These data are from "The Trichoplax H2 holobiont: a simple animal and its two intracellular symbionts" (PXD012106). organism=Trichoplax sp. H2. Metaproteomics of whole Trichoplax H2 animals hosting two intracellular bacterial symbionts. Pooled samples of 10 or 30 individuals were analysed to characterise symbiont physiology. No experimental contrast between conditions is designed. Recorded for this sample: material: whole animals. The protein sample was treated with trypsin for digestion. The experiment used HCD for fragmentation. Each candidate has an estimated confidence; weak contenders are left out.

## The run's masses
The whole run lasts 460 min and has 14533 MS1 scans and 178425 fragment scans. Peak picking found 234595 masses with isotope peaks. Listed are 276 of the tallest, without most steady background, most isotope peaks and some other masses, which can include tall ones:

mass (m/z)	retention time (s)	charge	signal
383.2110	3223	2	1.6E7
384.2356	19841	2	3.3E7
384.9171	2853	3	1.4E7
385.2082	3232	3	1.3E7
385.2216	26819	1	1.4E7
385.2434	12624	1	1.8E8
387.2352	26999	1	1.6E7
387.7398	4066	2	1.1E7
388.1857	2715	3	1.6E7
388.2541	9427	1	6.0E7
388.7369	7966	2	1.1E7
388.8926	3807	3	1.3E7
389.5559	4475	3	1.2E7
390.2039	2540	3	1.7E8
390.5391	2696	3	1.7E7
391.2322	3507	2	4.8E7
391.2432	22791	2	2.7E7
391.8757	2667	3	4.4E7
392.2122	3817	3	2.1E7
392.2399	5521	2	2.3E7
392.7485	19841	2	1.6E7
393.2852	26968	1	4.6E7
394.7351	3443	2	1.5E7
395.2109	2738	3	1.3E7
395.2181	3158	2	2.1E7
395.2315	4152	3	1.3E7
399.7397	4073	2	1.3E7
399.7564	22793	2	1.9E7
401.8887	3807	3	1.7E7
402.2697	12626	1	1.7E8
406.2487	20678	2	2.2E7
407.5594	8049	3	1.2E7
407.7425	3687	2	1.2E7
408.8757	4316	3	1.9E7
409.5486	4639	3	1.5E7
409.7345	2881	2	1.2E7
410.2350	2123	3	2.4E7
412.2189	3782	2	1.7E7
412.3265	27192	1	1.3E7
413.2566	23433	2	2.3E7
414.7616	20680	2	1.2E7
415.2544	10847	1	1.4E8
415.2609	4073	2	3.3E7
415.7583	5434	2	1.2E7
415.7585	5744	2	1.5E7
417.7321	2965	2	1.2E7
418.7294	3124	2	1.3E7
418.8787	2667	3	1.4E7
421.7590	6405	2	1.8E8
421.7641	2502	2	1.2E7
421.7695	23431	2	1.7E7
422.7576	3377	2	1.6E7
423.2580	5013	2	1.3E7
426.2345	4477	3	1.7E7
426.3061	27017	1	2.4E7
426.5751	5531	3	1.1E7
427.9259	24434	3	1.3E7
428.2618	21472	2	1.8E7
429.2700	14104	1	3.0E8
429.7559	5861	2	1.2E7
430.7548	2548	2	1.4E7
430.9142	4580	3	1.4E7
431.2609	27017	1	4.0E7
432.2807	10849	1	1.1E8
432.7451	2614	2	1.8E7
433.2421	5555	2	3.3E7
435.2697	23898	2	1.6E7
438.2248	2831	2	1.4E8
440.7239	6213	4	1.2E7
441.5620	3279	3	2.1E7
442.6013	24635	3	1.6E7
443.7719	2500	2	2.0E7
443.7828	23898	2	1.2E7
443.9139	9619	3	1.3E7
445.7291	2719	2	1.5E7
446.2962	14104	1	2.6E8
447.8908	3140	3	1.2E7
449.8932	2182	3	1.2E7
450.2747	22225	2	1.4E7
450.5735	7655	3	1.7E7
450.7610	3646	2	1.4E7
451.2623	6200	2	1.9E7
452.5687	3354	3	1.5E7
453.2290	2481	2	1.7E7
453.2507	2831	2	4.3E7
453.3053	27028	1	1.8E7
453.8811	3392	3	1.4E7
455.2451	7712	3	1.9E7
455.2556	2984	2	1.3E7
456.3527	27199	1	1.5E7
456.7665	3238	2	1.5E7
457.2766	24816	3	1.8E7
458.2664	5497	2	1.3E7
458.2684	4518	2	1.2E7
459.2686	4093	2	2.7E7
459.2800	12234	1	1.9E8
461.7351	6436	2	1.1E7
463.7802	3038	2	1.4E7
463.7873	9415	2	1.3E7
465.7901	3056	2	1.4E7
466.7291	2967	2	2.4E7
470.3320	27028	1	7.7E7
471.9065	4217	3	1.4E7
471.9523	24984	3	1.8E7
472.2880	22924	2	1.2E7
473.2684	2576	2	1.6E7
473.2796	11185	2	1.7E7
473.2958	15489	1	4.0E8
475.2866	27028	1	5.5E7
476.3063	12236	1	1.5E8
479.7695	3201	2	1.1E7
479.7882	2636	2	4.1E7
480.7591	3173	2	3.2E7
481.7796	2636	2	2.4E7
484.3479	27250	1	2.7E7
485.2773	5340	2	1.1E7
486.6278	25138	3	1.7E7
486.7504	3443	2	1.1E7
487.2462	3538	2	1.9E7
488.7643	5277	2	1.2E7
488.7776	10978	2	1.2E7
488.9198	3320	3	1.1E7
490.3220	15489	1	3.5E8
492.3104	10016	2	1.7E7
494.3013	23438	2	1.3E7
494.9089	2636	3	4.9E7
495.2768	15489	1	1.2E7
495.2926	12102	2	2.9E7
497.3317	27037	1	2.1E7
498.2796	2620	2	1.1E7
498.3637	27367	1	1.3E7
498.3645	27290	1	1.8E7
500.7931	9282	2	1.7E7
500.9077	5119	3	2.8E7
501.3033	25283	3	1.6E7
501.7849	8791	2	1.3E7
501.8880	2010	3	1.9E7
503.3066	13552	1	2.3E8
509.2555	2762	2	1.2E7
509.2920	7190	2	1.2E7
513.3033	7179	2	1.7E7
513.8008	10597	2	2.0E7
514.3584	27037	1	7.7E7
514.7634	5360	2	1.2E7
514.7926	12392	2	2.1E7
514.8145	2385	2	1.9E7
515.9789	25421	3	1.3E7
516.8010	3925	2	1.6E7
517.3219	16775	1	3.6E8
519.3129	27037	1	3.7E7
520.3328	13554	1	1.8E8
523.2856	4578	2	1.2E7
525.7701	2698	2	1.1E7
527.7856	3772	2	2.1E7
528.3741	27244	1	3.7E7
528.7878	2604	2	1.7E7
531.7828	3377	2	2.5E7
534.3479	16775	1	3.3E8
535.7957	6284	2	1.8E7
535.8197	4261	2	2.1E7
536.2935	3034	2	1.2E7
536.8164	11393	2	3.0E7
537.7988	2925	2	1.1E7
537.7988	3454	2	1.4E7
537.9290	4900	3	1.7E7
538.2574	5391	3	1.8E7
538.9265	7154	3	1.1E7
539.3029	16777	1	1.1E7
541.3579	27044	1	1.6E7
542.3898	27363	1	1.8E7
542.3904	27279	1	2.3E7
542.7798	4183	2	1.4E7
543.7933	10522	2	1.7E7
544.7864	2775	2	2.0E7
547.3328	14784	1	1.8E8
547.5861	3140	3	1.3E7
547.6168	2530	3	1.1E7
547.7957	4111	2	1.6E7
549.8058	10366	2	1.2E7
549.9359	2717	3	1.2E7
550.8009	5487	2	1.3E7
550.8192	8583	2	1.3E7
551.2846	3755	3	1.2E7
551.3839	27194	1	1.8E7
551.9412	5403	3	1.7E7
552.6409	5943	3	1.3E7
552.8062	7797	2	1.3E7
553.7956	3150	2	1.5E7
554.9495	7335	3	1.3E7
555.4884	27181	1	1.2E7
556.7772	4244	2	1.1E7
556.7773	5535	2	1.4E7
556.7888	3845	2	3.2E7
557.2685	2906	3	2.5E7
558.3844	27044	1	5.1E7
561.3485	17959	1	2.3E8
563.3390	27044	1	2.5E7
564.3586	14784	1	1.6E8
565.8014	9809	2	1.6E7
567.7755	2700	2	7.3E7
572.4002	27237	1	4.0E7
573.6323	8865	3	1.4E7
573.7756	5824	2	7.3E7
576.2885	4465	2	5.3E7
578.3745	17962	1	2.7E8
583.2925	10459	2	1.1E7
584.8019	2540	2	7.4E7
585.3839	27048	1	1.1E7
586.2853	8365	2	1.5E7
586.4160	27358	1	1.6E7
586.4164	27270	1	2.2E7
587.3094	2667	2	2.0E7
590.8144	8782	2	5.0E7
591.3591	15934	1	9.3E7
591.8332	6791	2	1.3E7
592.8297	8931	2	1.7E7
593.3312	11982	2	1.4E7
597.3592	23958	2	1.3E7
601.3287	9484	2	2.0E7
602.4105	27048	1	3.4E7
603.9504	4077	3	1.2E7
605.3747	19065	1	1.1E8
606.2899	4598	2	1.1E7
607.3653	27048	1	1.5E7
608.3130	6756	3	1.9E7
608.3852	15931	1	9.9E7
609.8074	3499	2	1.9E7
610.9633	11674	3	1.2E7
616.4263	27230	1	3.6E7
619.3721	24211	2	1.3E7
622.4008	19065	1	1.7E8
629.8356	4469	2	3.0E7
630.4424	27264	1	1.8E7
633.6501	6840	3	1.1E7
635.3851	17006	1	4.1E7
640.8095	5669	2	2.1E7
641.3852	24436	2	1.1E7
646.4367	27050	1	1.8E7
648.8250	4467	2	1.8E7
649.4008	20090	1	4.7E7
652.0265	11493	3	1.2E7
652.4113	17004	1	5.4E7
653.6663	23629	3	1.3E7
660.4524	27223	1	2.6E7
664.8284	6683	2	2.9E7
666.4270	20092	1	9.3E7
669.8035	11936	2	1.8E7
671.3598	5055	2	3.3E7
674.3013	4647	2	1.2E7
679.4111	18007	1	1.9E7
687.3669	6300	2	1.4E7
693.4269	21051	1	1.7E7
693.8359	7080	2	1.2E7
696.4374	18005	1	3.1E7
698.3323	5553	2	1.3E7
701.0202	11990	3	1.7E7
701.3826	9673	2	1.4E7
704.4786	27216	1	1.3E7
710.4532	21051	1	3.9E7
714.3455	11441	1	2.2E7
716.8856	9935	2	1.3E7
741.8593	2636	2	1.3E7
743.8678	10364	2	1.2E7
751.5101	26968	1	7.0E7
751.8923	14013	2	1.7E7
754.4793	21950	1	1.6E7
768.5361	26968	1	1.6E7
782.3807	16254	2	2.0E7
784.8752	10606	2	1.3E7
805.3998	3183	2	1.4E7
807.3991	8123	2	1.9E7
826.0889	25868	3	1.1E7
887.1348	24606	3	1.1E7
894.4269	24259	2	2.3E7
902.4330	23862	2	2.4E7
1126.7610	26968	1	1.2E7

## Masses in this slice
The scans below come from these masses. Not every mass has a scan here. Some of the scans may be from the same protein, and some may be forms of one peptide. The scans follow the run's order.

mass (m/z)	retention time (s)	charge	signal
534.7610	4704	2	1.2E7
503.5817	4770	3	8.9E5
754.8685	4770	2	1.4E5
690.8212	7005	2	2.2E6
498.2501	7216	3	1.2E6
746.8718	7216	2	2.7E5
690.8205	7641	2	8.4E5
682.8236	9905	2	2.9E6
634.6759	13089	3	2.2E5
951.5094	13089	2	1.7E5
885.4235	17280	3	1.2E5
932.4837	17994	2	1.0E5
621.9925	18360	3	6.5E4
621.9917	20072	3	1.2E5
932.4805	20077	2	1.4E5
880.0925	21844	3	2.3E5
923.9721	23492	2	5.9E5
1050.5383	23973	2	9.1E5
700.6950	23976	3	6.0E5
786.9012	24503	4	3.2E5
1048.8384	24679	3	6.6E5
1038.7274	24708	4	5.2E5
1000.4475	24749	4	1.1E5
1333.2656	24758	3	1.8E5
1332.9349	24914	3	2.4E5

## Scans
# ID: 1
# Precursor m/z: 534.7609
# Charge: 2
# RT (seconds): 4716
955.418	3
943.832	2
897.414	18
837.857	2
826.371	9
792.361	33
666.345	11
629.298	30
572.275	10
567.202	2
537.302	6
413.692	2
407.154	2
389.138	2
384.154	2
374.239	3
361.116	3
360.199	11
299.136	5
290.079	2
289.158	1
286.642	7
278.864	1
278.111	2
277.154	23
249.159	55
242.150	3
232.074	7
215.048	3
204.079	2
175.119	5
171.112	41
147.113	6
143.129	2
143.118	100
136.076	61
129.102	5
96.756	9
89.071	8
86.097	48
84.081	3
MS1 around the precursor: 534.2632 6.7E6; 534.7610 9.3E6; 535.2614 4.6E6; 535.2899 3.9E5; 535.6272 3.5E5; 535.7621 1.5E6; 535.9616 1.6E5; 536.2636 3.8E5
Peak assignments:
175.119  y1
289.158  y2
360.199  y3
572.275  y5
286.642  y5(2+)
629.298  y6
792.361  y7
955.418  y8
277.154  b2
249.159  a2
384.154  internal YYG
86.097  imm(L/I)
136.076  imm(Y)
Possible sequences:
  IYYGPDANR [99%]
Protein: FAD dependent oxidoreductase domain-containing protein (TRIADDRAFT_64116, B3S2T6, Trichoplax adhaerens)

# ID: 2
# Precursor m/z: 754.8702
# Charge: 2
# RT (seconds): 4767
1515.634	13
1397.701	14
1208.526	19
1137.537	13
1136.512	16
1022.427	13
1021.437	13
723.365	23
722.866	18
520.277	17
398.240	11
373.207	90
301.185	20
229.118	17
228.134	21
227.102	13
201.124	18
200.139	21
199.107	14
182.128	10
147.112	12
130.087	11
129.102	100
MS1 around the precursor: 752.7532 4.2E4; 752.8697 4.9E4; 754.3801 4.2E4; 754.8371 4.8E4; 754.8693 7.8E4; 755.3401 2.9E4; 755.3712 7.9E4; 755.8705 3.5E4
Peak assignments:
147.112  y1
373.207  y3
520.277  y4
1208.526  y10
200.139  b2
301.185  b3
398.240  b4
1136.512  b10
129.102  y1-18
130.087  y1-17
182.128  b2-18
722.866  parent-64(2+)
199.107  internal TP
227.102  internal PE
723.365  parent-64(2+)+i
Possible sequences:
  KATPEEM(+15.99)SVFPEK [99%]
Protein: FAD dependent oxidoreductase domain-containing protein (TRIADDRAFT_64116, B3S2T6, Trichoplax adhaerens)

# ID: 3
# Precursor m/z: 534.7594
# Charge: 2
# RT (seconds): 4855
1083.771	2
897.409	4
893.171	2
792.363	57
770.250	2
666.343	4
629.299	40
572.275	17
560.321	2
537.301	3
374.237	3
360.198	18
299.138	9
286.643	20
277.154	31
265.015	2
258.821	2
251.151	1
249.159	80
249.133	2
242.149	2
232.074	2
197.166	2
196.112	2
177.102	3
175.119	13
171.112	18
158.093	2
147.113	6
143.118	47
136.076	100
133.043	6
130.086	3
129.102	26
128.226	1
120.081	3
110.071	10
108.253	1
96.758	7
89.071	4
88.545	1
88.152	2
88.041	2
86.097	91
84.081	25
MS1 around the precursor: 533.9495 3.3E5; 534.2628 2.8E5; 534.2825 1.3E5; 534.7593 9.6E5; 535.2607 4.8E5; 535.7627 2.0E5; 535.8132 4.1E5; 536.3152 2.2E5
The same precursor as scan 1, but 2 min later. The peaks in common include scan 1's b2, y1, y3, y5, y5(2+), y6 and y7.
Peak assignments:
175.119  y1
360.198  y3
572.275  y5
286.643  y5(2+)
629.299  y6
792.363  y7
277.154  b2
158.093  y1-17
249.159  a2
86.097  imm(L/I)
136.076  imm(Y)
Possible sequences:
  IYYGPDANR [99%]
Protein: FAD dependent oxidoreductase domain-containing protein (TRIADDRAFT_64116, B3S2T6, Trichoplax adhaerens)

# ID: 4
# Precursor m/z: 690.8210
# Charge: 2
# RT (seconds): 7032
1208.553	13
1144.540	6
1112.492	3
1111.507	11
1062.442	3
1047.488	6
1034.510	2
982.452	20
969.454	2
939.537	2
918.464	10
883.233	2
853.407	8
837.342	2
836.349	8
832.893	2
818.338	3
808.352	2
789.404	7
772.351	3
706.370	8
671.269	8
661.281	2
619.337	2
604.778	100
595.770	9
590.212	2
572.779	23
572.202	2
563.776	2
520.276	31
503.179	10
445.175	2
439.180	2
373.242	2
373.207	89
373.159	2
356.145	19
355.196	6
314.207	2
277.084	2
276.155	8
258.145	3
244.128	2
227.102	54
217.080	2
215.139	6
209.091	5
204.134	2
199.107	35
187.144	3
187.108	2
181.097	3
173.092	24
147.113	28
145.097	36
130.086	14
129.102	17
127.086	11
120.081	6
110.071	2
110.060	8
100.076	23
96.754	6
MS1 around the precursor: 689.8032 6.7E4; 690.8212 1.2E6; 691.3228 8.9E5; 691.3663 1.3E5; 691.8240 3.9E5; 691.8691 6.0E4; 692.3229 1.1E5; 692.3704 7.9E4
Against scan 2, this peptide measures about 128.10 Da lighter. Recurring here: scan 2's y1, y3, y4 and y10. Moved by the same mass: scan 2's b3 to 173.092 (b2 here).
Peak assignments:
147.113  y1
276.155  y2
373.207  y3
520.276  y4
706.370  y6
853.407  y7
982.452  y8
1208.553  y10
604.778  y10(2+)
173.092  b2
129.102  y1-18
130.086  y1-17
258.145  y2-18
355.196  y3-18
572.779  y10-64(2+)
595.770  y10-18(2+)
145.097  a2
181.097  internal TP-18
187.108  internal SV
199.107  internal TP
209.091  internal PE-18
227.102  internal PE
277.084  internal EM(+15.99)
356.145  internal PEE
503.179  internal PEEM(+15.99)
590.212  internal PEEM(+15.99)S
120.081  imm(F)
Possible sequences:
  ATPEEM(+15.99)SVFPEK [99%]
Protein: FAD dependent oxidoreductase domain-containing protein (TRIADDRAFT_64116, B3S2T6, Trichoplax adhaerens)

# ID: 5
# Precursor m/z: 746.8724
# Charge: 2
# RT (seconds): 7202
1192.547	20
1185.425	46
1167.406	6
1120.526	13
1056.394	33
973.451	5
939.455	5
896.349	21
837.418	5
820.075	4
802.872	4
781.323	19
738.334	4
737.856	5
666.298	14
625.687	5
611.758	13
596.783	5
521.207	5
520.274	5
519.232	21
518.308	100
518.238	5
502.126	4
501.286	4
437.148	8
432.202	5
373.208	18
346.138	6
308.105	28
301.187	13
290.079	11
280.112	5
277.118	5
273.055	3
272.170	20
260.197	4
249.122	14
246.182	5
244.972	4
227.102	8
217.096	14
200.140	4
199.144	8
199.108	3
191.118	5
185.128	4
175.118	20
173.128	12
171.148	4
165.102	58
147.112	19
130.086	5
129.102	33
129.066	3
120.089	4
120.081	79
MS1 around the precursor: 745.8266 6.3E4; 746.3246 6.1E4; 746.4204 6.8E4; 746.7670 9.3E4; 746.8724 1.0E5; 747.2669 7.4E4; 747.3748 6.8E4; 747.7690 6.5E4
Against scan 2, the neutral mass is about 16.00 Da lighter. Shared peaks include that scan's b2, b3, y1, y3 and y4. Moved by the same mass: scan 2's b10 to 1120.526, y10 to 1192.547.
Peak assignments:
147.112  y1
373.208  y3
520.274  y4
837.418  y7
1192.547  y10
596.783  y10(2+)
200.140  b2
301.187  b3
973.451  b9
1120.526  b10
129.102  y1-18
130.086  y1-17
737.856  parent-18(2+)
120.081  imm(F)
Possible sequences:
  KATPEEMSVFPEK [99%]
Protein: FAD dependent oxidoreductase domain-containing protein (TRIADDRAFT_64116, B3S2T6, Trichoplax adhaerens)

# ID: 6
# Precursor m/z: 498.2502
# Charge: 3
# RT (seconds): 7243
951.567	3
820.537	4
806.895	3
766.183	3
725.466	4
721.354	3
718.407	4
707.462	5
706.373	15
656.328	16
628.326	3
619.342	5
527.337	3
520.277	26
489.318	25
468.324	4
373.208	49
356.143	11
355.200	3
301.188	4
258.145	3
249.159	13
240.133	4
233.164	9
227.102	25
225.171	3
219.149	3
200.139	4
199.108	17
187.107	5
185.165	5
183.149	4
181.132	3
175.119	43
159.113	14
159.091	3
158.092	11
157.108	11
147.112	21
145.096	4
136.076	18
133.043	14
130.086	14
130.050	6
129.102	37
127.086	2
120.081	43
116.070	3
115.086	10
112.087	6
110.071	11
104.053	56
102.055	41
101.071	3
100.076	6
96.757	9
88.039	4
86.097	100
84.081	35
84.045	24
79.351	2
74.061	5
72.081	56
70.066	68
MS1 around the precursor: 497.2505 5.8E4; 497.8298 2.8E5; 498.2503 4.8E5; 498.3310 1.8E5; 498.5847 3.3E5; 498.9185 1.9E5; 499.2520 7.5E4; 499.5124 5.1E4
Same neutral mass as scan 5, in a different charge state. The peaks in common include scan 5's b2, b3, y1, y3 and y4.
Peak assignments:
147.112  y1
74.061  y1(2+)
373.208  y3
187.107  y3(2+)
520.277  y4
619.342  y5
706.373  y6
200.139  b2
301.188  b3
656.328  b6
129.102  y1-18
130.086  y1-17
258.145  y2-18
355.200  y3-18
628.326  a6
199.108  internal TP
227.102  internal PE
356.143  internal PEE
70.066  imm(P)
72.081  imm(V)
84.045  imm(E-18)
84.081  imm(K-17)
102.055  imm(E)
104.053  imm(M)
120.081  imm(F)
Possible sequences:
  KATPEEMSVFPEK [99%]
Protein: FAD dependent oxidoreductase domain-containing protein (TRIADDRAFT_64116, B3S2T6, Trichoplax adhaerens)

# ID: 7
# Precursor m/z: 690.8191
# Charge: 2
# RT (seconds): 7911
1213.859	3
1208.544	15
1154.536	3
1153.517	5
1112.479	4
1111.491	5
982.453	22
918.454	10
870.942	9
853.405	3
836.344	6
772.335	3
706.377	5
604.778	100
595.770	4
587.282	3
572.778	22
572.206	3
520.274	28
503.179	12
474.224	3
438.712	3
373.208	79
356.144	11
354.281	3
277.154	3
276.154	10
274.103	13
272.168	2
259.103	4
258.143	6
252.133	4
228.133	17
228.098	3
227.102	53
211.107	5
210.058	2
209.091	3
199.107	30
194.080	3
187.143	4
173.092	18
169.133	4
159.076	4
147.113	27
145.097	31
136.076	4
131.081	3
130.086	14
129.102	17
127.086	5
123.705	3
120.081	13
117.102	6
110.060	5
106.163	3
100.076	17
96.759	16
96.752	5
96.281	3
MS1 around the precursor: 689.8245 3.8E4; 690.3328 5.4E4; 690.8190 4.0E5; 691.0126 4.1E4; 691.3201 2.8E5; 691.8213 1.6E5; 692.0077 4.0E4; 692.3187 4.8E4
The same precursor as scan 4, but 15 min later. The peaks in common include scan 4's y2, y3, y4, y6, y7, y8, y10 and y10(2+).
Peak assignments:
147.113  y1
276.154  y2
373.208  y3
520.274  y4
706.377  y6
853.405  y7
982.453  y8
1111.491  y9
1208.544  y10
604.778  y10(2+)
173.092  b2
129.102  y1-18
130.086  y1-17
258.143  y2-18
918.454  y8-64
572.778  y10-64(2+)
595.770  y10-18(2+)
252.133  b3-18
145.097  a2
199.107  internal TP
209.091  internal PE-18
227.102  internal PE
356.144  internal PEE
503.179  internal PEEM(+15.99)
120.081  imm(F)
Possible sequences:
  ATPEEM(+15.99)SVFPEK [99%]
Protein: FAD dependent oxidoreductase domain-containing protein (TRIADDRAFT_64116, B3S2T6, Trichoplax adhaerens)

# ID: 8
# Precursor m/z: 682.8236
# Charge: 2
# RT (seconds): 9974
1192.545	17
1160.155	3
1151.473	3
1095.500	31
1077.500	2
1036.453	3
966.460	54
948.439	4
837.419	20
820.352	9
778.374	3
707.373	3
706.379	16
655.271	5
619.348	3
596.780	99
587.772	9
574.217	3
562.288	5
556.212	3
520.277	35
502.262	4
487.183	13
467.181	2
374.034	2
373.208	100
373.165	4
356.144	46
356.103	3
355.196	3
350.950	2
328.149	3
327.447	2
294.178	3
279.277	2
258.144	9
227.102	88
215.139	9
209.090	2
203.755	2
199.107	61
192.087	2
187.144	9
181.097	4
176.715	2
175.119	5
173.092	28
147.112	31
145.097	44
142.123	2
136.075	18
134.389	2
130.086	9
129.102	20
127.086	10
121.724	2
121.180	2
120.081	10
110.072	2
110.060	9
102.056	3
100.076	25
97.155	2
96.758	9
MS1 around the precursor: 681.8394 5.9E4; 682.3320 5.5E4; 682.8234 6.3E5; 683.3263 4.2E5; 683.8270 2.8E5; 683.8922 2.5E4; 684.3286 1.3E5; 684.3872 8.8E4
Relative to scan 7, the neutral mass is about 15.99 Da lighter. Shared peaks include scan 7's b2, y1, y3, y4 and y6. Moved by the same mass, divided by the ion's charge: that scan's y7 to 837.419, y8 to 966.460, y9 to 1095.500, y10 to 1192.545, y10(2+) to 596.780.
Peak assignments:
147.112  y1
373.208  y3
520.277  y4
619.348  y5
706.379  y6
837.419  y7
966.460  y8
1095.500  y9
1192.545  y10
596.780  y10(2+)
173.092  b2
129.102  y1-18
130.086  y1-17
258.144  y2-18
355.196  y3-18
502.262  y4-18
948.439  y8-18
1077.500  y9-18
587.772  y10-18(2+)
145.097  a2
181.097  internal TP-18
199.107  internal TP
227.102  internal PE
328.149  internal TPE
356.144  internal PEE
487.183  internal PEEM
574.217  internal PEEMS
102.056  imm(E)
120.081  imm(F)
Possible sequences:
  ATPEEMSVFPEK [99%]
Protein: FAD dependent oxidoreductase domain-containing protein (TRIADDRAFT_64116, B3S2T6, Trichoplax adhaerens)

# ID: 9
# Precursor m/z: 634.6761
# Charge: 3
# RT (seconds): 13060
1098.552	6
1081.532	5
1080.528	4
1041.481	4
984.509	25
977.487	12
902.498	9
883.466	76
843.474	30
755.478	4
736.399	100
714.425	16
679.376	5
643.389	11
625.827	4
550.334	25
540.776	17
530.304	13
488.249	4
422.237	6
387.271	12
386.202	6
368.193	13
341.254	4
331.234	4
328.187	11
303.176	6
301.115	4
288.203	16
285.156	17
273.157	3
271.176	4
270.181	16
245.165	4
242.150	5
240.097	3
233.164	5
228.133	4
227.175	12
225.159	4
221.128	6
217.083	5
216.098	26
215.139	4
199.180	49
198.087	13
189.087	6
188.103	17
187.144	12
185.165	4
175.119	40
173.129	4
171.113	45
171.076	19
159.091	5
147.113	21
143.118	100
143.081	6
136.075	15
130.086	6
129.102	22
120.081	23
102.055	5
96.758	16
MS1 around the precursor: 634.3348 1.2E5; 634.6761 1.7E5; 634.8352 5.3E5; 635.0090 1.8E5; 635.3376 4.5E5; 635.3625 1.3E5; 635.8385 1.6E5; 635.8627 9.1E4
Peak assignments:
175.119  y1
303.176  y2
530.304  y4
643.389  y5
714.425  y6
902.498  y8
171.113  b2
270.181  b3
143.118  a2
228.133  internal VGA
242.150  internal AGI
102.055  imm(E)
Possible sequences:
  IGVVGAGIEGM(+15.99)STAINIQR [90%]
Protein: FAD dependent oxidoreductase domain-containing protein (TRIADDRAFT_64116, B3S2T6, Trichoplax adhaerens)
Probably mixed in: GLNTFGEYVIR/2 at m/z 634.84, with b3 285.156, y2 288.203, b4 386.202, y3 387.271, y4 550.334, y5 679.376, y6 736.399, y7 883.466, y8 984.509, y9 1098.552

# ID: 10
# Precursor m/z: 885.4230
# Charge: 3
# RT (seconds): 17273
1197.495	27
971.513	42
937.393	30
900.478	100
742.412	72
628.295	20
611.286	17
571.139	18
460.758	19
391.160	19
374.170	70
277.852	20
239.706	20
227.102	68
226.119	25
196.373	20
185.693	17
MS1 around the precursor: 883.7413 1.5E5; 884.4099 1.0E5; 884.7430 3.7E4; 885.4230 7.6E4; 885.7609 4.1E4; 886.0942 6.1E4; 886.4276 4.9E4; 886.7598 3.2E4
Peak assignments:
742.412  y6
900.478  y8
971.513  y9
937.393  b10
1197.495  b12
226.119  internal PQ
227.102  internal PE
374.170  internal PEF
Possible sequences:
  AGSTNC(+57.02)GAAFIM(+15.99)PEFLAGTPQELQK [60%]
Protein: FAD dependent oxidoreductase domain-containing protein (TRIADDRAFT_64116, B3S2T6, Trichoplax adhaerens), if the peptide is right

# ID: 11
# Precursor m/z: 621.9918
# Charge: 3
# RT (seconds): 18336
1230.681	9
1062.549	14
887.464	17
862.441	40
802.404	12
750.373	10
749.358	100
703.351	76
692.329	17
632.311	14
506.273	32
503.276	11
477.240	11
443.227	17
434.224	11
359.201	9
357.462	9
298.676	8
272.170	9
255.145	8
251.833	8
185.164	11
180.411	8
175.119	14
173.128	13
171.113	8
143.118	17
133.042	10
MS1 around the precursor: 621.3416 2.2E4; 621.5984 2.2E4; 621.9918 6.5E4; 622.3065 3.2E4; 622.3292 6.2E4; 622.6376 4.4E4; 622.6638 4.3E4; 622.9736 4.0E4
Peak assignments:
175.119  y1
272.170  y2
359.201  y3
506.273  y4
692.329  y6
749.358  y7
862.441  y8
1062.549  y10
703.351  b6
802.404  b7
255.145  y2-17
143.118  internal IG-28
171.113  internal IG
Possible sequences:
  QFIDAQVTVIGADFSPR [99%]
Protein: FAD dependent oxidoreductase domain-containing protein (TRIADDRAFT_64116, B3S2T6, Trichoplax adhaerens)

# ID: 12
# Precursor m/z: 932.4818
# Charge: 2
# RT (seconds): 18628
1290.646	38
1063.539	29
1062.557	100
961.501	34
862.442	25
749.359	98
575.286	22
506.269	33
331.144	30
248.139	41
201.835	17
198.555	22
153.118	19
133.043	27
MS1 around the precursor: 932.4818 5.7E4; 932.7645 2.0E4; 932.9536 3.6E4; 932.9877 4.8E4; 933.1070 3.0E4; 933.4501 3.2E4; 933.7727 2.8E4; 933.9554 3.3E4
The same neutral mass as scan 11, at another charge, but 5 min later. Recurring here: that scan's y4, y7, y8 and y10.
Peak assignments:
506.269  y4
749.359  y7
862.442  y8
961.501  y9
1062.557  y10
575.286  b5
248.139  a2
Possible sequences:
  QFIDAQVTVIGADFSPR [90%]
Protein: FAD dependent oxidoreductase domain-containing protein (TRIADDRAFT_64116, B3S2T6, Trichoplax adhaerens)

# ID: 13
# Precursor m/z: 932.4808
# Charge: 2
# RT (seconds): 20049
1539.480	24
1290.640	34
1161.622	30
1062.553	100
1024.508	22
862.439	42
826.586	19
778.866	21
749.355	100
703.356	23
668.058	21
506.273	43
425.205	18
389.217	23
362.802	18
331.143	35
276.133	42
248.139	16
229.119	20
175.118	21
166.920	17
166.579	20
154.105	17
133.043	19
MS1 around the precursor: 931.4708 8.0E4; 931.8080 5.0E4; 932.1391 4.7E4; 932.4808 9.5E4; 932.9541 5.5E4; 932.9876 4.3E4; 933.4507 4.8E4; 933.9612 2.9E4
Same precursor as scan 12, but 24 min later. Recurring here: that scan's y4, y7, y8 and y10.
Peak assignments:
175.118  y1
506.273  y4
749.355  y7
862.439  y8
1062.553  y10
1161.622  y11
276.133  b2
389.217  b3
248.139  a2
229.119  internal ID
Possible sequences:
  QFIDAQVTVIGADFSPR [99%]
Protein: FAD dependent oxidoreductase domain-containing protein (TRIADDRAFT_64116, B3S2T6, Trichoplax adhaerens)

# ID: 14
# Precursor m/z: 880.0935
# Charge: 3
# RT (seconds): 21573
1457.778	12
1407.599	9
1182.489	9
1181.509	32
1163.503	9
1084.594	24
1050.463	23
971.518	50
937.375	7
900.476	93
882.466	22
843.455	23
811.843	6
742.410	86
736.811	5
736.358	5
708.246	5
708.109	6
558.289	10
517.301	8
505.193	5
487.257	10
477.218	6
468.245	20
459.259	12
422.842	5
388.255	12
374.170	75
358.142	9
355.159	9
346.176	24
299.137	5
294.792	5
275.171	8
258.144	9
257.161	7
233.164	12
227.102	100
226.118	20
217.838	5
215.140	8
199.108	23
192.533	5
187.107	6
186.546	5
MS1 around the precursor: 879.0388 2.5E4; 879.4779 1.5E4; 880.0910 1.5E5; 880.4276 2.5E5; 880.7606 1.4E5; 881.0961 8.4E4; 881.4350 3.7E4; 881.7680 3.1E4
Peak assignments:
275.171  y2
388.255  y3
517.301  y4
742.410  y6
843.455  y7
900.476  y8
971.518  y9
1084.594  y10
1457.778  y13
937.375  b10
1050.463  b11
1181.509  b12
1407.599  b14
257.161  y2-18
258.144  y2-17
882.466  y8-18
299.137  b4-18
1163.503  b12-18
199.108  internal TP
226.118  internal PQ
227.102  internal PE
355.159  internal PQE
358.142  internal MPE
374.170  internal PEF
468.245  internal PQEL
487.257  internal PEFL
558.289  internal PEFLA
Possible sequences:
  AGSTNC(+57.02)GAAFIMPEFLAGTPQELQK [99%]
Protein: FAD dependent oxidoreductase domain-containing protein (TRIADDRAFT_64116, B3S2T6, Trichoplax adhaerens)

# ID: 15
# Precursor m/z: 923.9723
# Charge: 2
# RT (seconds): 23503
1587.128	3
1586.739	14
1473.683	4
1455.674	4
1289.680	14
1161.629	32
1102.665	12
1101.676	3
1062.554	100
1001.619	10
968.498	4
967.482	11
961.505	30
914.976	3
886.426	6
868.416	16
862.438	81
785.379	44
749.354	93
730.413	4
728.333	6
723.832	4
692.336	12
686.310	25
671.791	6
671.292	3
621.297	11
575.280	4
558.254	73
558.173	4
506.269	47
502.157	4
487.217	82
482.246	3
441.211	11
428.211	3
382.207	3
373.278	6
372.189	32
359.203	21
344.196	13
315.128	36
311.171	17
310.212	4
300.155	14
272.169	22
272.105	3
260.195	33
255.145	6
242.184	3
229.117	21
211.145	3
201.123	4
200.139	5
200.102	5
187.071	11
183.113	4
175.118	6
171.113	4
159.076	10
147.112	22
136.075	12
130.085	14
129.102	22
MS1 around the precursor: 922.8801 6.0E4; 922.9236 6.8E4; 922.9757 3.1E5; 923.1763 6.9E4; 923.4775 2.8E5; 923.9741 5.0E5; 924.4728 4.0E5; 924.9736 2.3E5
Compared with scan 13, this peptide measures about 17.02 Da lighter. Shared peaks include scan 13's y1, y4, y7, y8, y10 and y11.
Peak assignments:
175.118  y1
272.169  y2
359.203  y3
506.269  y4
621.297  y5
692.336  y6
749.354  y7
862.438  y8
961.505  y9
1062.554  y10
1161.629  y11
1289.680  y12
372.189  b3
487.217  b4
558.254  b5
686.310  b6
785.379  b7
886.426  b8
255.145  y2-17
868.416  b8-18
967.482  b9-18
344.196  a3
159.076  internal DA-28
171.113  internal IG
183.113  internal VT-18
187.071  internal DA
200.102  internal AQ
201.123  internal VT
229.117  internal ID
300.155  internal IDA
315.128  internal DAQ
428.211  internal IDAQ
Possible sequences:
  (-17.03)-QFIDAQVTVIGADFSPR [99%]
Protein: FAD dependent oxidoreductase domain-containing protein (TRIADDRAFT_64116, B3S2T6, Trichoplax adhaerens)

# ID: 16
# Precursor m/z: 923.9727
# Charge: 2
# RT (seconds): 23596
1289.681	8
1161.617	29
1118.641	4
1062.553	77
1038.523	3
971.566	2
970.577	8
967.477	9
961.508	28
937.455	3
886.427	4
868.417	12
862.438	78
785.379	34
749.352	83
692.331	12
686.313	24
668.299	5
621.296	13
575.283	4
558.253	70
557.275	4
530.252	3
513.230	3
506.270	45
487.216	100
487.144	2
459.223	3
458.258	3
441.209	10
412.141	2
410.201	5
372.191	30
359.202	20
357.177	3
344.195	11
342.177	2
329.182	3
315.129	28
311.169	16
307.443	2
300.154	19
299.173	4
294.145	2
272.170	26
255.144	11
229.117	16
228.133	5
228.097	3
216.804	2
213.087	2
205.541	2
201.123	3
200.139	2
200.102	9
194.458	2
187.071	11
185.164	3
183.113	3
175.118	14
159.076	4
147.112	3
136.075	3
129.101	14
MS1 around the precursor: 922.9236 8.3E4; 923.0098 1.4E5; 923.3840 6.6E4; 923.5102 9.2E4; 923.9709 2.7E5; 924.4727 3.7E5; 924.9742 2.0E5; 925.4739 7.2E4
Same precursor as scan 15, but 2 min later. Shared peaks include scan 15's y5, y6, y7, y8, y9, y10, y11 and y12.
Peak assignments:
175.118  y1
272.170  y2
359.202  y3
506.270  y4
621.296  y5
692.331  y6
749.352  y7
862.438  y8
961.508  y9
1062.553  y10
1161.617  y11
1289.681  y12
372.191  b3
487.216  b4
558.253  b5
686.313  b6
785.379  b7
886.427  b8
255.144  y2-17
342.177  y3-17
668.299  b6-18
868.417  b8-18
967.477  b9-18
344.195  a3
459.223  a4
159.076  internal DA-28
183.113  internal VT-18
187.071  internal DA
200.102  internal AQ
200.139  internal QV-28
201.123  internal VT
228.133  internal QV
229.117  internal ID
299.173  internal AQV
300.154  internal IDA
311.169  internal QVT-18
315.129  internal DAQ
329.182  internal QVT
357.177  internal IGAD
Possible sequences:
  (-17.03)-QFIDAQVTVIGADFSPR [99%]
Protein: FAD dependent oxidoreductase domain-containing protein (TRIADDRAFT_64116, B3S2T6, Trichoplax adhaerens)

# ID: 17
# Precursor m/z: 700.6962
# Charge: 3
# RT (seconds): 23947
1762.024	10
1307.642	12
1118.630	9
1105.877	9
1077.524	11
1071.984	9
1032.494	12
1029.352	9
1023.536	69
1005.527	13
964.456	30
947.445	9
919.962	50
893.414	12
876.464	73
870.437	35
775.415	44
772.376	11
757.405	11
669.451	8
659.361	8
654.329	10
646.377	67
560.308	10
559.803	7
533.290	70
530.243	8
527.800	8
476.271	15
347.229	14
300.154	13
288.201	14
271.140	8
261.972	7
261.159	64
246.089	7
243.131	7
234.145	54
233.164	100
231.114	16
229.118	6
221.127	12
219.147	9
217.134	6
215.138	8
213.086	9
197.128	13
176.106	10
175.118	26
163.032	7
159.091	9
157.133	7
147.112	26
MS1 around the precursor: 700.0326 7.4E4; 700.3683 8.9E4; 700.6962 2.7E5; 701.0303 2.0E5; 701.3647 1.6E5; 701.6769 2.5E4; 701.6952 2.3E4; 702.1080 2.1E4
Peak assignments:
147.112  y1
234.145  y2
347.229  y3
476.271  y4
533.290  y5
646.377  y6
775.415  y7
876.464  y8
1023.536  y9
893.414  b9
964.456  b10
1077.524  b11
757.405  y7-18
1005.527  y9-18
559.803  y10-18(2+)
560.308  y10-17(2+)
1307.642  b13-18
233.164  internal LF-28
246.089  internal NM
261.159  internal LF
271.140  internal GVN
300.154  internal EIG
Possible sequences:
  LGVNMASGYALFTEIGEISK [99%]
Protein: FAD dependent oxidoreductase domain-containing protein (TRIADDRAFT_64116, B3S2T6, Trichoplax adhaerens)

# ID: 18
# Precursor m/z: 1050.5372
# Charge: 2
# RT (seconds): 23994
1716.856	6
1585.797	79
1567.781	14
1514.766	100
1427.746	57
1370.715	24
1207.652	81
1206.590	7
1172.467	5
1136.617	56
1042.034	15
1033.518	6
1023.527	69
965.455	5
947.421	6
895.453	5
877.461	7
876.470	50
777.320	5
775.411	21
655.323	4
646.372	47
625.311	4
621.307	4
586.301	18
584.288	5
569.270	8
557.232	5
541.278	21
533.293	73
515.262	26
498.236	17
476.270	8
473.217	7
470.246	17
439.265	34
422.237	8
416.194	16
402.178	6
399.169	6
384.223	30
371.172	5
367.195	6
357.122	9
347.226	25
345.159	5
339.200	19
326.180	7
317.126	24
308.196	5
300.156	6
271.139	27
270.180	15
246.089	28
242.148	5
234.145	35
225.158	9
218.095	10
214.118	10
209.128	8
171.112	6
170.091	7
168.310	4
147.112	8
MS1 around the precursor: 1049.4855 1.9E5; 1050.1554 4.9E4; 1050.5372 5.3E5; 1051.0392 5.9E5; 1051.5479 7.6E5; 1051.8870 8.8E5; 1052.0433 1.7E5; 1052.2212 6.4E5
Same neutral mass as scan 17, at another charge. Shared peaks include that scan's y2, y3, y4, y5, y6, y7, y8 and y9.
Peak assignments:
147.112  y1
234.145  y2
347.226  y3
476.270  y4
533.293  y5
646.372  y6
775.411  y7
876.470  y8
1023.527  y9
1136.617  y10
1207.652  y11
1370.715  y12
1427.746  y13
1514.766  y14
1585.797  y15
1716.856  y16
171.112  b2
270.180  b3
384.223  b4
515.262  b5
586.301  b6
1567.781  b15
367.195  b4-17
498.236  b5-17
569.270  b6-17
655.323  b7-18
947.421  b10-17
1206.590  b12-18
1042.034  parent-17(2+)
214.118  internal VN
218.095  internal NM-28
246.089  internal NM
271.139  internal GVN
300.156  internal EIG
317.126  internal NMA
345.159  internal VNM
402.178  internal GVNM
416.194  internal VNMA
Possible sequences:
  LGVNMASGYALFTEIGEISK [99%]
Protein: FAD dependent oxidoreductase domain-containing protein (TRIADDRAFT_64116, B3S2T6, Trichoplax adhaerens)

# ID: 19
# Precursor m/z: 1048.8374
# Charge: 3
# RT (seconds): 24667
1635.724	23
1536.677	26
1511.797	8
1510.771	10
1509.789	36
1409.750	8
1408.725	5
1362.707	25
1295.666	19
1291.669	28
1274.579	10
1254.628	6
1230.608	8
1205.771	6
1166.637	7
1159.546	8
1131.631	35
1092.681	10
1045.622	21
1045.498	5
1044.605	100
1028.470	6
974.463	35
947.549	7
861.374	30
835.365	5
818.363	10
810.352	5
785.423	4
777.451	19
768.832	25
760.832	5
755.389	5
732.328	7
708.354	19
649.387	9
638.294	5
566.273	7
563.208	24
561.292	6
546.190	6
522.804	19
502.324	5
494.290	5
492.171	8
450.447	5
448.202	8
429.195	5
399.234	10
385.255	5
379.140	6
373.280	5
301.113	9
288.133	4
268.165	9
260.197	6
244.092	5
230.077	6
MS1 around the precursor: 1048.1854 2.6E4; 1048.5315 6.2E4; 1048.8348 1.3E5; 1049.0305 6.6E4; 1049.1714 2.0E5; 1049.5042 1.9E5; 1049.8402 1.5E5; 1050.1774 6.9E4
Peak assignments:
260.197  y2
373.280  y3
502.324  y4
649.387  y5
777.451  y7
947.549  y9
1044.605  y10
522.804  y10(2+)
1131.631  y11
1291.669  y12
1362.707  y13
1509.789  y14
755.389  y14(2+)
399.234  b3
732.328  b6
861.374  b7
974.463  b8
1045.498  b9
1159.546  b10
1274.579  b11
1536.677  b13
768.832  b13(2+)
1635.724  b14
818.363  b14(2+)
1028.470  b9-17
230.077  internal ND
268.165  internal PGL
301.113  internal AND
379.140  internal FAC(+57.02)
429.195  internal DEIA
492.171  internal NDFD
Possible sequences:
  RLESMDEIANDFDVFAC(+57.02)SPGLGAFELLK [99%]
Protein: FAD dependent oxidoreductase domain-containing protein (TRIADDRAFT_64116, B3S2T6, Trichoplax adhaerens)

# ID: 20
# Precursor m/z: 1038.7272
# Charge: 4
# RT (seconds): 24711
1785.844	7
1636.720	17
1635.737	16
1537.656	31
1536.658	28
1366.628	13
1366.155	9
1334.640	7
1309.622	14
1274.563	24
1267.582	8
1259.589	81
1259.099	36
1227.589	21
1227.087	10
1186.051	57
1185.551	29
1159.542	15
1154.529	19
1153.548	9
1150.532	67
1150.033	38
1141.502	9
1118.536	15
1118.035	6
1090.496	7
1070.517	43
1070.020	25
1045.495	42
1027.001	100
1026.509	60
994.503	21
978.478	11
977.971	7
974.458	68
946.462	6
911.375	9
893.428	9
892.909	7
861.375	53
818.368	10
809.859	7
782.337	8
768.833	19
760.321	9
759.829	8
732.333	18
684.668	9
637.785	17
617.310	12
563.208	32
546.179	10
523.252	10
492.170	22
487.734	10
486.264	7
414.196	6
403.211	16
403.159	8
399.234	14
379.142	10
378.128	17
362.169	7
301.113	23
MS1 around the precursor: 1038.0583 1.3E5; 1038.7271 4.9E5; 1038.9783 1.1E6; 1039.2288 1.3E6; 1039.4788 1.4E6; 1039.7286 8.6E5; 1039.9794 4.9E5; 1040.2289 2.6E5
Against scan 19, the neutral mass is about 1007.39 Da heavier. The peaks in common include that scan's b8, b9, b10, b11, b13, b13(2+), b14 and b14(2+). Moved by the same mass, divided by the ion's charge: that scan's y2 to 1267.582 (y10 here), y10(2+) to 1026.509 (y18(2+) here).
Peak assignments:
403.211  y3
782.337  y6
911.375  y7
1267.582  y10
977.971  y17(2+)
1026.509  y18(2+)
684.668  y18(3+)
1070.020  y19(2+)
1150.033  y20(2+)
1185.551  y21(2+)
399.234  b3
486.264  b4
617.310  b5
732.333  b6
861.375  b7
974.458  b8
487.734  b8(2+)
1045.495  b9
523.252  b9(2+)
1159.542  b10
1274.563  b11
637.785  b11(2+)
1536.658  b13
768.833  b13(2+)
1635.737  b14
818.368  b14(2+)
1090.496  y9-64
994.503  y18-64(2+)
1118.035  y20-64(2+)
1153.548  y21-64(2+)
759.829  b13-18(2+)
760.321  b13-17(2+)
809.859  b14-17(2+)
946.462  a8
301.113  internal AND
362.169  internal FDV
378.128  internal DFD
379.142  internal FAC(+57.02)
414.196  internal IAND
492.170  internal NDFD
978.478  y17(2+)+i
1070.517  y19(2+)+i
1118.536  y20-64(2+)+i
1150.532  y20(2+)+i
1186.051  y21(2+)+i
1537.656  b13+i
Possible sequences:
  RLESMDEIANDFDVFAC(+57.02)SPGLGAFELLKDETM(+15.99)MPMR [50%]
  RLESMDEIANDFDVFAC(+57.02)SPGLGAFELLKDETMM(+15.99)PMR [45%]
Protein: FAD dependent oxidoreductase domain-containing protein (TRIADDRAFT_64116, B3S2T6, Trichoplax adhaerens)

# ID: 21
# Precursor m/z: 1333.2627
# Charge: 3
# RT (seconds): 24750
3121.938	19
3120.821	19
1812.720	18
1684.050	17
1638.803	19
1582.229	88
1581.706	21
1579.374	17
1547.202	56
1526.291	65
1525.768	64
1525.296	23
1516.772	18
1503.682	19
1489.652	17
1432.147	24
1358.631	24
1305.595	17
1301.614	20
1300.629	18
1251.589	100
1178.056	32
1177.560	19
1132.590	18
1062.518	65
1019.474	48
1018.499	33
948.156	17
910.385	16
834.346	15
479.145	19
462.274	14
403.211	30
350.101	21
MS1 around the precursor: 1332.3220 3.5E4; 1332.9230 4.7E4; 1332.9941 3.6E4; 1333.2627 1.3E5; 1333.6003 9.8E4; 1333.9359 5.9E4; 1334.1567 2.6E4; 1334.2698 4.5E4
Peak assignments:
403.211  y3
1251.589  y10
1018.499  y18(2+)
1177.560  y21(2+)
1300.629  y23(2+)
1582.229  y28(2+)
834.346  b7
350.101  internal SM(+15.99)D
479.145  internal ESM(+15.99)D
1178.056  y21(2+)+i
Possible sequences:
  LESM(+15.99)DEIAN(+0.98)DFDVFAC(+57.02)SPGLGAFELLKDETMMPMR as its M+1 isotope [55%]
  LESM(+15.99)DEIANDFDVFAC(+57.02)SPGLGAFELLKDETMMPMR as its M+2 isotope [5%]
Protein: FAD dependent oxidoreductase domain-containing protein (TRIADDRAFT_64116, B3S2T6, Trichoplax adhaerens), if the peptide is right

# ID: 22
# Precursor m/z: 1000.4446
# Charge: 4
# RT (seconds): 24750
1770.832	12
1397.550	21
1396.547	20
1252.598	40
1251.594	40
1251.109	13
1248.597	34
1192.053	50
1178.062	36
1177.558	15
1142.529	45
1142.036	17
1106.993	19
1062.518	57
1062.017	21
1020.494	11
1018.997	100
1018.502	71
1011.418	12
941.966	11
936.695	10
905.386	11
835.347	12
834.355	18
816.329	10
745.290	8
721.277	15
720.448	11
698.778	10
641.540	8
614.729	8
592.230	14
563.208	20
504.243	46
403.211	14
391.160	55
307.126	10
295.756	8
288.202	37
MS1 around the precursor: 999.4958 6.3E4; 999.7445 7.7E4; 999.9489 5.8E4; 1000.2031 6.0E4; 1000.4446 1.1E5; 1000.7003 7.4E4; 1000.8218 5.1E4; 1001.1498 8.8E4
Peak assignments:
403.211  y3
1251.594  y10
1018.502  y18(2+)
1062.017  y19(2+)
1142.036  y20(2+)
1177.558  y21(2+)
1251.109  y22(2+)
592.230  b5
721.277  b6
834.355  b7
905.386  b8
1397.550  b12
816.329  b7-18
1018.997  y18(2+)+i
1062.518  y19(2+)+i
1142.529  y20(2+)+i
1178.062  y21(2+)+i
1252.598  y10+i
Possible sequences:
  LESM(+15.99)DEIAN(+0.98)DFDVFAC(+57.02)SPGLGAFELLKDETMMPMR as its M+2 isotope [65%]
  LESM(+15.99)DEIANDFDVFAC(+57.02)SPGLGAFELLKDETMMPMR as its M+3 isotope [25%]
Protein: FAD dependent oxidoreductase domain-containing protein (TRIADDRAFT_64116, B3S2T6, Trichoplax adhaerens)

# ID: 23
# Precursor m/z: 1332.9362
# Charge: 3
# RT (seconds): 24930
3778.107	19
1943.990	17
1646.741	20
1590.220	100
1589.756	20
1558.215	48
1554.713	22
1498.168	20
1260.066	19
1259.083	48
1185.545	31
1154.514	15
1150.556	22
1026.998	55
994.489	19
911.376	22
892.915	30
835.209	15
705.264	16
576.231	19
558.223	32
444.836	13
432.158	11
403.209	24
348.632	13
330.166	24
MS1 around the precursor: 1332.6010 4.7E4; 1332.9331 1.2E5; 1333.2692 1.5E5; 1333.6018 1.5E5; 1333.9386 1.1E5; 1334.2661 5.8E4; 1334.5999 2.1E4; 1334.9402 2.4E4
Peak assignments:
403.209  y3
911.376  y7
1154.514  y9
892.915  y15(2+)
1185.545  y21(2+)
1259.083  y22(2+)
1554.713  y27(2+)
1590.220  y28(2+)
1646.741  y29(2+)
330.166  b3
576.231  b5
705.264  b6
1558.215  y28-64(2+)
558.223  b5-18
Possible sequences:
  LESMDEIAN(+0.98)DFDVFAC(+57.02)SPGLGAFELLKDETM(+15.99)MPMR [50%]
  LESMDEIANDFDVFAC(+57.02)SPGLGAFELLKDETM(+15.99)MPMR as its M+1 isotope [20%]
  LESMDEIANDFDVFAC(+57.02)SPGLGAFELLKDETMM(+15.99)PMR as its M+1 isotope [20%]
Protein: FAD dependent oxidoreductase domain-containing protein (TRIADDRAFT_64116, B3S2T6, Trichoplax adhaerens)

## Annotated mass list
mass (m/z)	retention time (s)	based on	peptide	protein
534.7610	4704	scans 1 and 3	IYYGPDANR	FAD dependent oxidoreductase domain-containing protein (B3S2T6)
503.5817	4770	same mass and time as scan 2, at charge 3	KATPEEM(+15.99)SVFPEK	FAD dependent oxidoreductase domain-containing protein (B3S2T6)
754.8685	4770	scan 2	KATPEEM(+15.99)SVFPEK	FAD dependent oxidoreductase domain-containing protein (B3S2T6)
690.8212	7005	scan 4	ATPEEM(+15.99)SVFPEK	FAD dependent oxidoreductase domain-containing protein (B3S2T6)
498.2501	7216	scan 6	KATPEEMSVFPEK	FAD dependent oxidoreductase domain-containing protein (B3S2T6)
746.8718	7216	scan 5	KATPEEMSVFPEK	FAD dependent oxidoreductase domain-containing protein (B3S2T6)
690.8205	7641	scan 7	ATPEEM(+15.99)SVFPEK	FAD dependent oxidoreductase domain-containing protein (B3S2T6)
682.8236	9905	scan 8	ATPEEMSVFPEK	FAD dependent oxidoreductase domain-containing protein (B3S2T6)
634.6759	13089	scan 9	IGVVGAGIEGM(+15.99)STAINIQR	FAD dependent oxidoreductase domain-containing protein (B3S2T6)
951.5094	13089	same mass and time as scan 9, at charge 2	IGVVGAGIEGM(+15.99)STAINIQR	FAD dependent oxidoreductase domain-containing protein (B3S2T6)
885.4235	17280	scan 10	AGSTNC(+57.02)GAAFIM(+15.99)PEFLAGTPQELQK (uncertain)	FAD dependent oxidoreductase domain-containing protein (B3S2T6), if the peptide is right
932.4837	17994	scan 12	QFIDAQVTVIGADFSPR	FAD dependent oxidoreductase domain-containing protein (B3S2T6)
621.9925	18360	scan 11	QFIDAQVTVIGADFSPR	FAD dependent oxidoreductase domain-containing protein (B3S2T6)
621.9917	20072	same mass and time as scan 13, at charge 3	QFIDAQVTVIGADFSPR	FAD dependent oxidoreductase domain-containing protein (B3S2T6)
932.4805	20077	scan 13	QFIDAQVTVIGADFSPR	FAD dependent oxidoreductase domain-containing protein (B3S2T6)
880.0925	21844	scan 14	AGSTNC(+57.02)GAAFIMPEFLAGTPQELQK	FAD dependent oxidoreductase domain-containing protein (B3S2T6)
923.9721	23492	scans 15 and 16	(-17.03)-QFIDAQVTVIGADFSPR	FAD dependent oxidoreductase domain-containing protein (B3S2T6)
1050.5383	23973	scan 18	LGVNMASGYALFTEIGEISK	FAD dependent oxidoreductase domain-containing protein (B3S2T6)
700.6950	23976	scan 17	LGVNMASGYALFTEIGEISK	FAD dependent oxidoreductase domain-containing protein (B3S2T6)
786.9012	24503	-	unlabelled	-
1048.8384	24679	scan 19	RLESMDEIANDFDVFAC(+57.02)SPGLGAFELLK	FAD dependent oxidoreductase domain-containing protein (B3S2T6)
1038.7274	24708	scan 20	RLESMDEIANDFDVFAC(+57.02)SPGLGAFELLKDETM(+15.99)MPMR (site uncertain)	FAD dependent oxidoreductase domain-containing protein (B3S2T6)
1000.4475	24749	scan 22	LESM(+15.99)DEIAN(+0.98)DFDVFAC(+57.02)SPGLGAFELLKDETMMPMR as its M+2 isotope (uncertain)	FAD dependent oxidoreductase domain-containing protein (B3S2T6)
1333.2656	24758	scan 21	LESM(+15.99)DEIAN(+0.98)DFDVFAC(+57.02)SPGLGAFELLKDETMMPMR as its M+1 isotope (uncertain)	FAD dependent oxidoreductase domain-containing protein (B3S2T6), if the peptide is right
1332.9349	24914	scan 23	LESMDEIAN(+0.98)DFDVFAC(+57.02)SPGLGAFELLKDETM(+15.99)MPMR (modification uncertain)	FAD dependent oxidoreductase domain-containing protein (B3S2T6)

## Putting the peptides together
- Scans 1, 2, 3, 4, 5, 6, 7, 8, 9, 11, 12, 13, 14, 15, 16, 17, 18, 19, 20, 22 and 23: 10 peptides of FAD dependent oxidoreductase domain-containing protein (TRIADDRAFT_64116, B3S2T6, Trichoplax adhaerens). These scans cover residues 26-61, 66-90, 103-131, 145-157 and 193-228 of its 370 residues. Scans 10 and 21 may belong here too.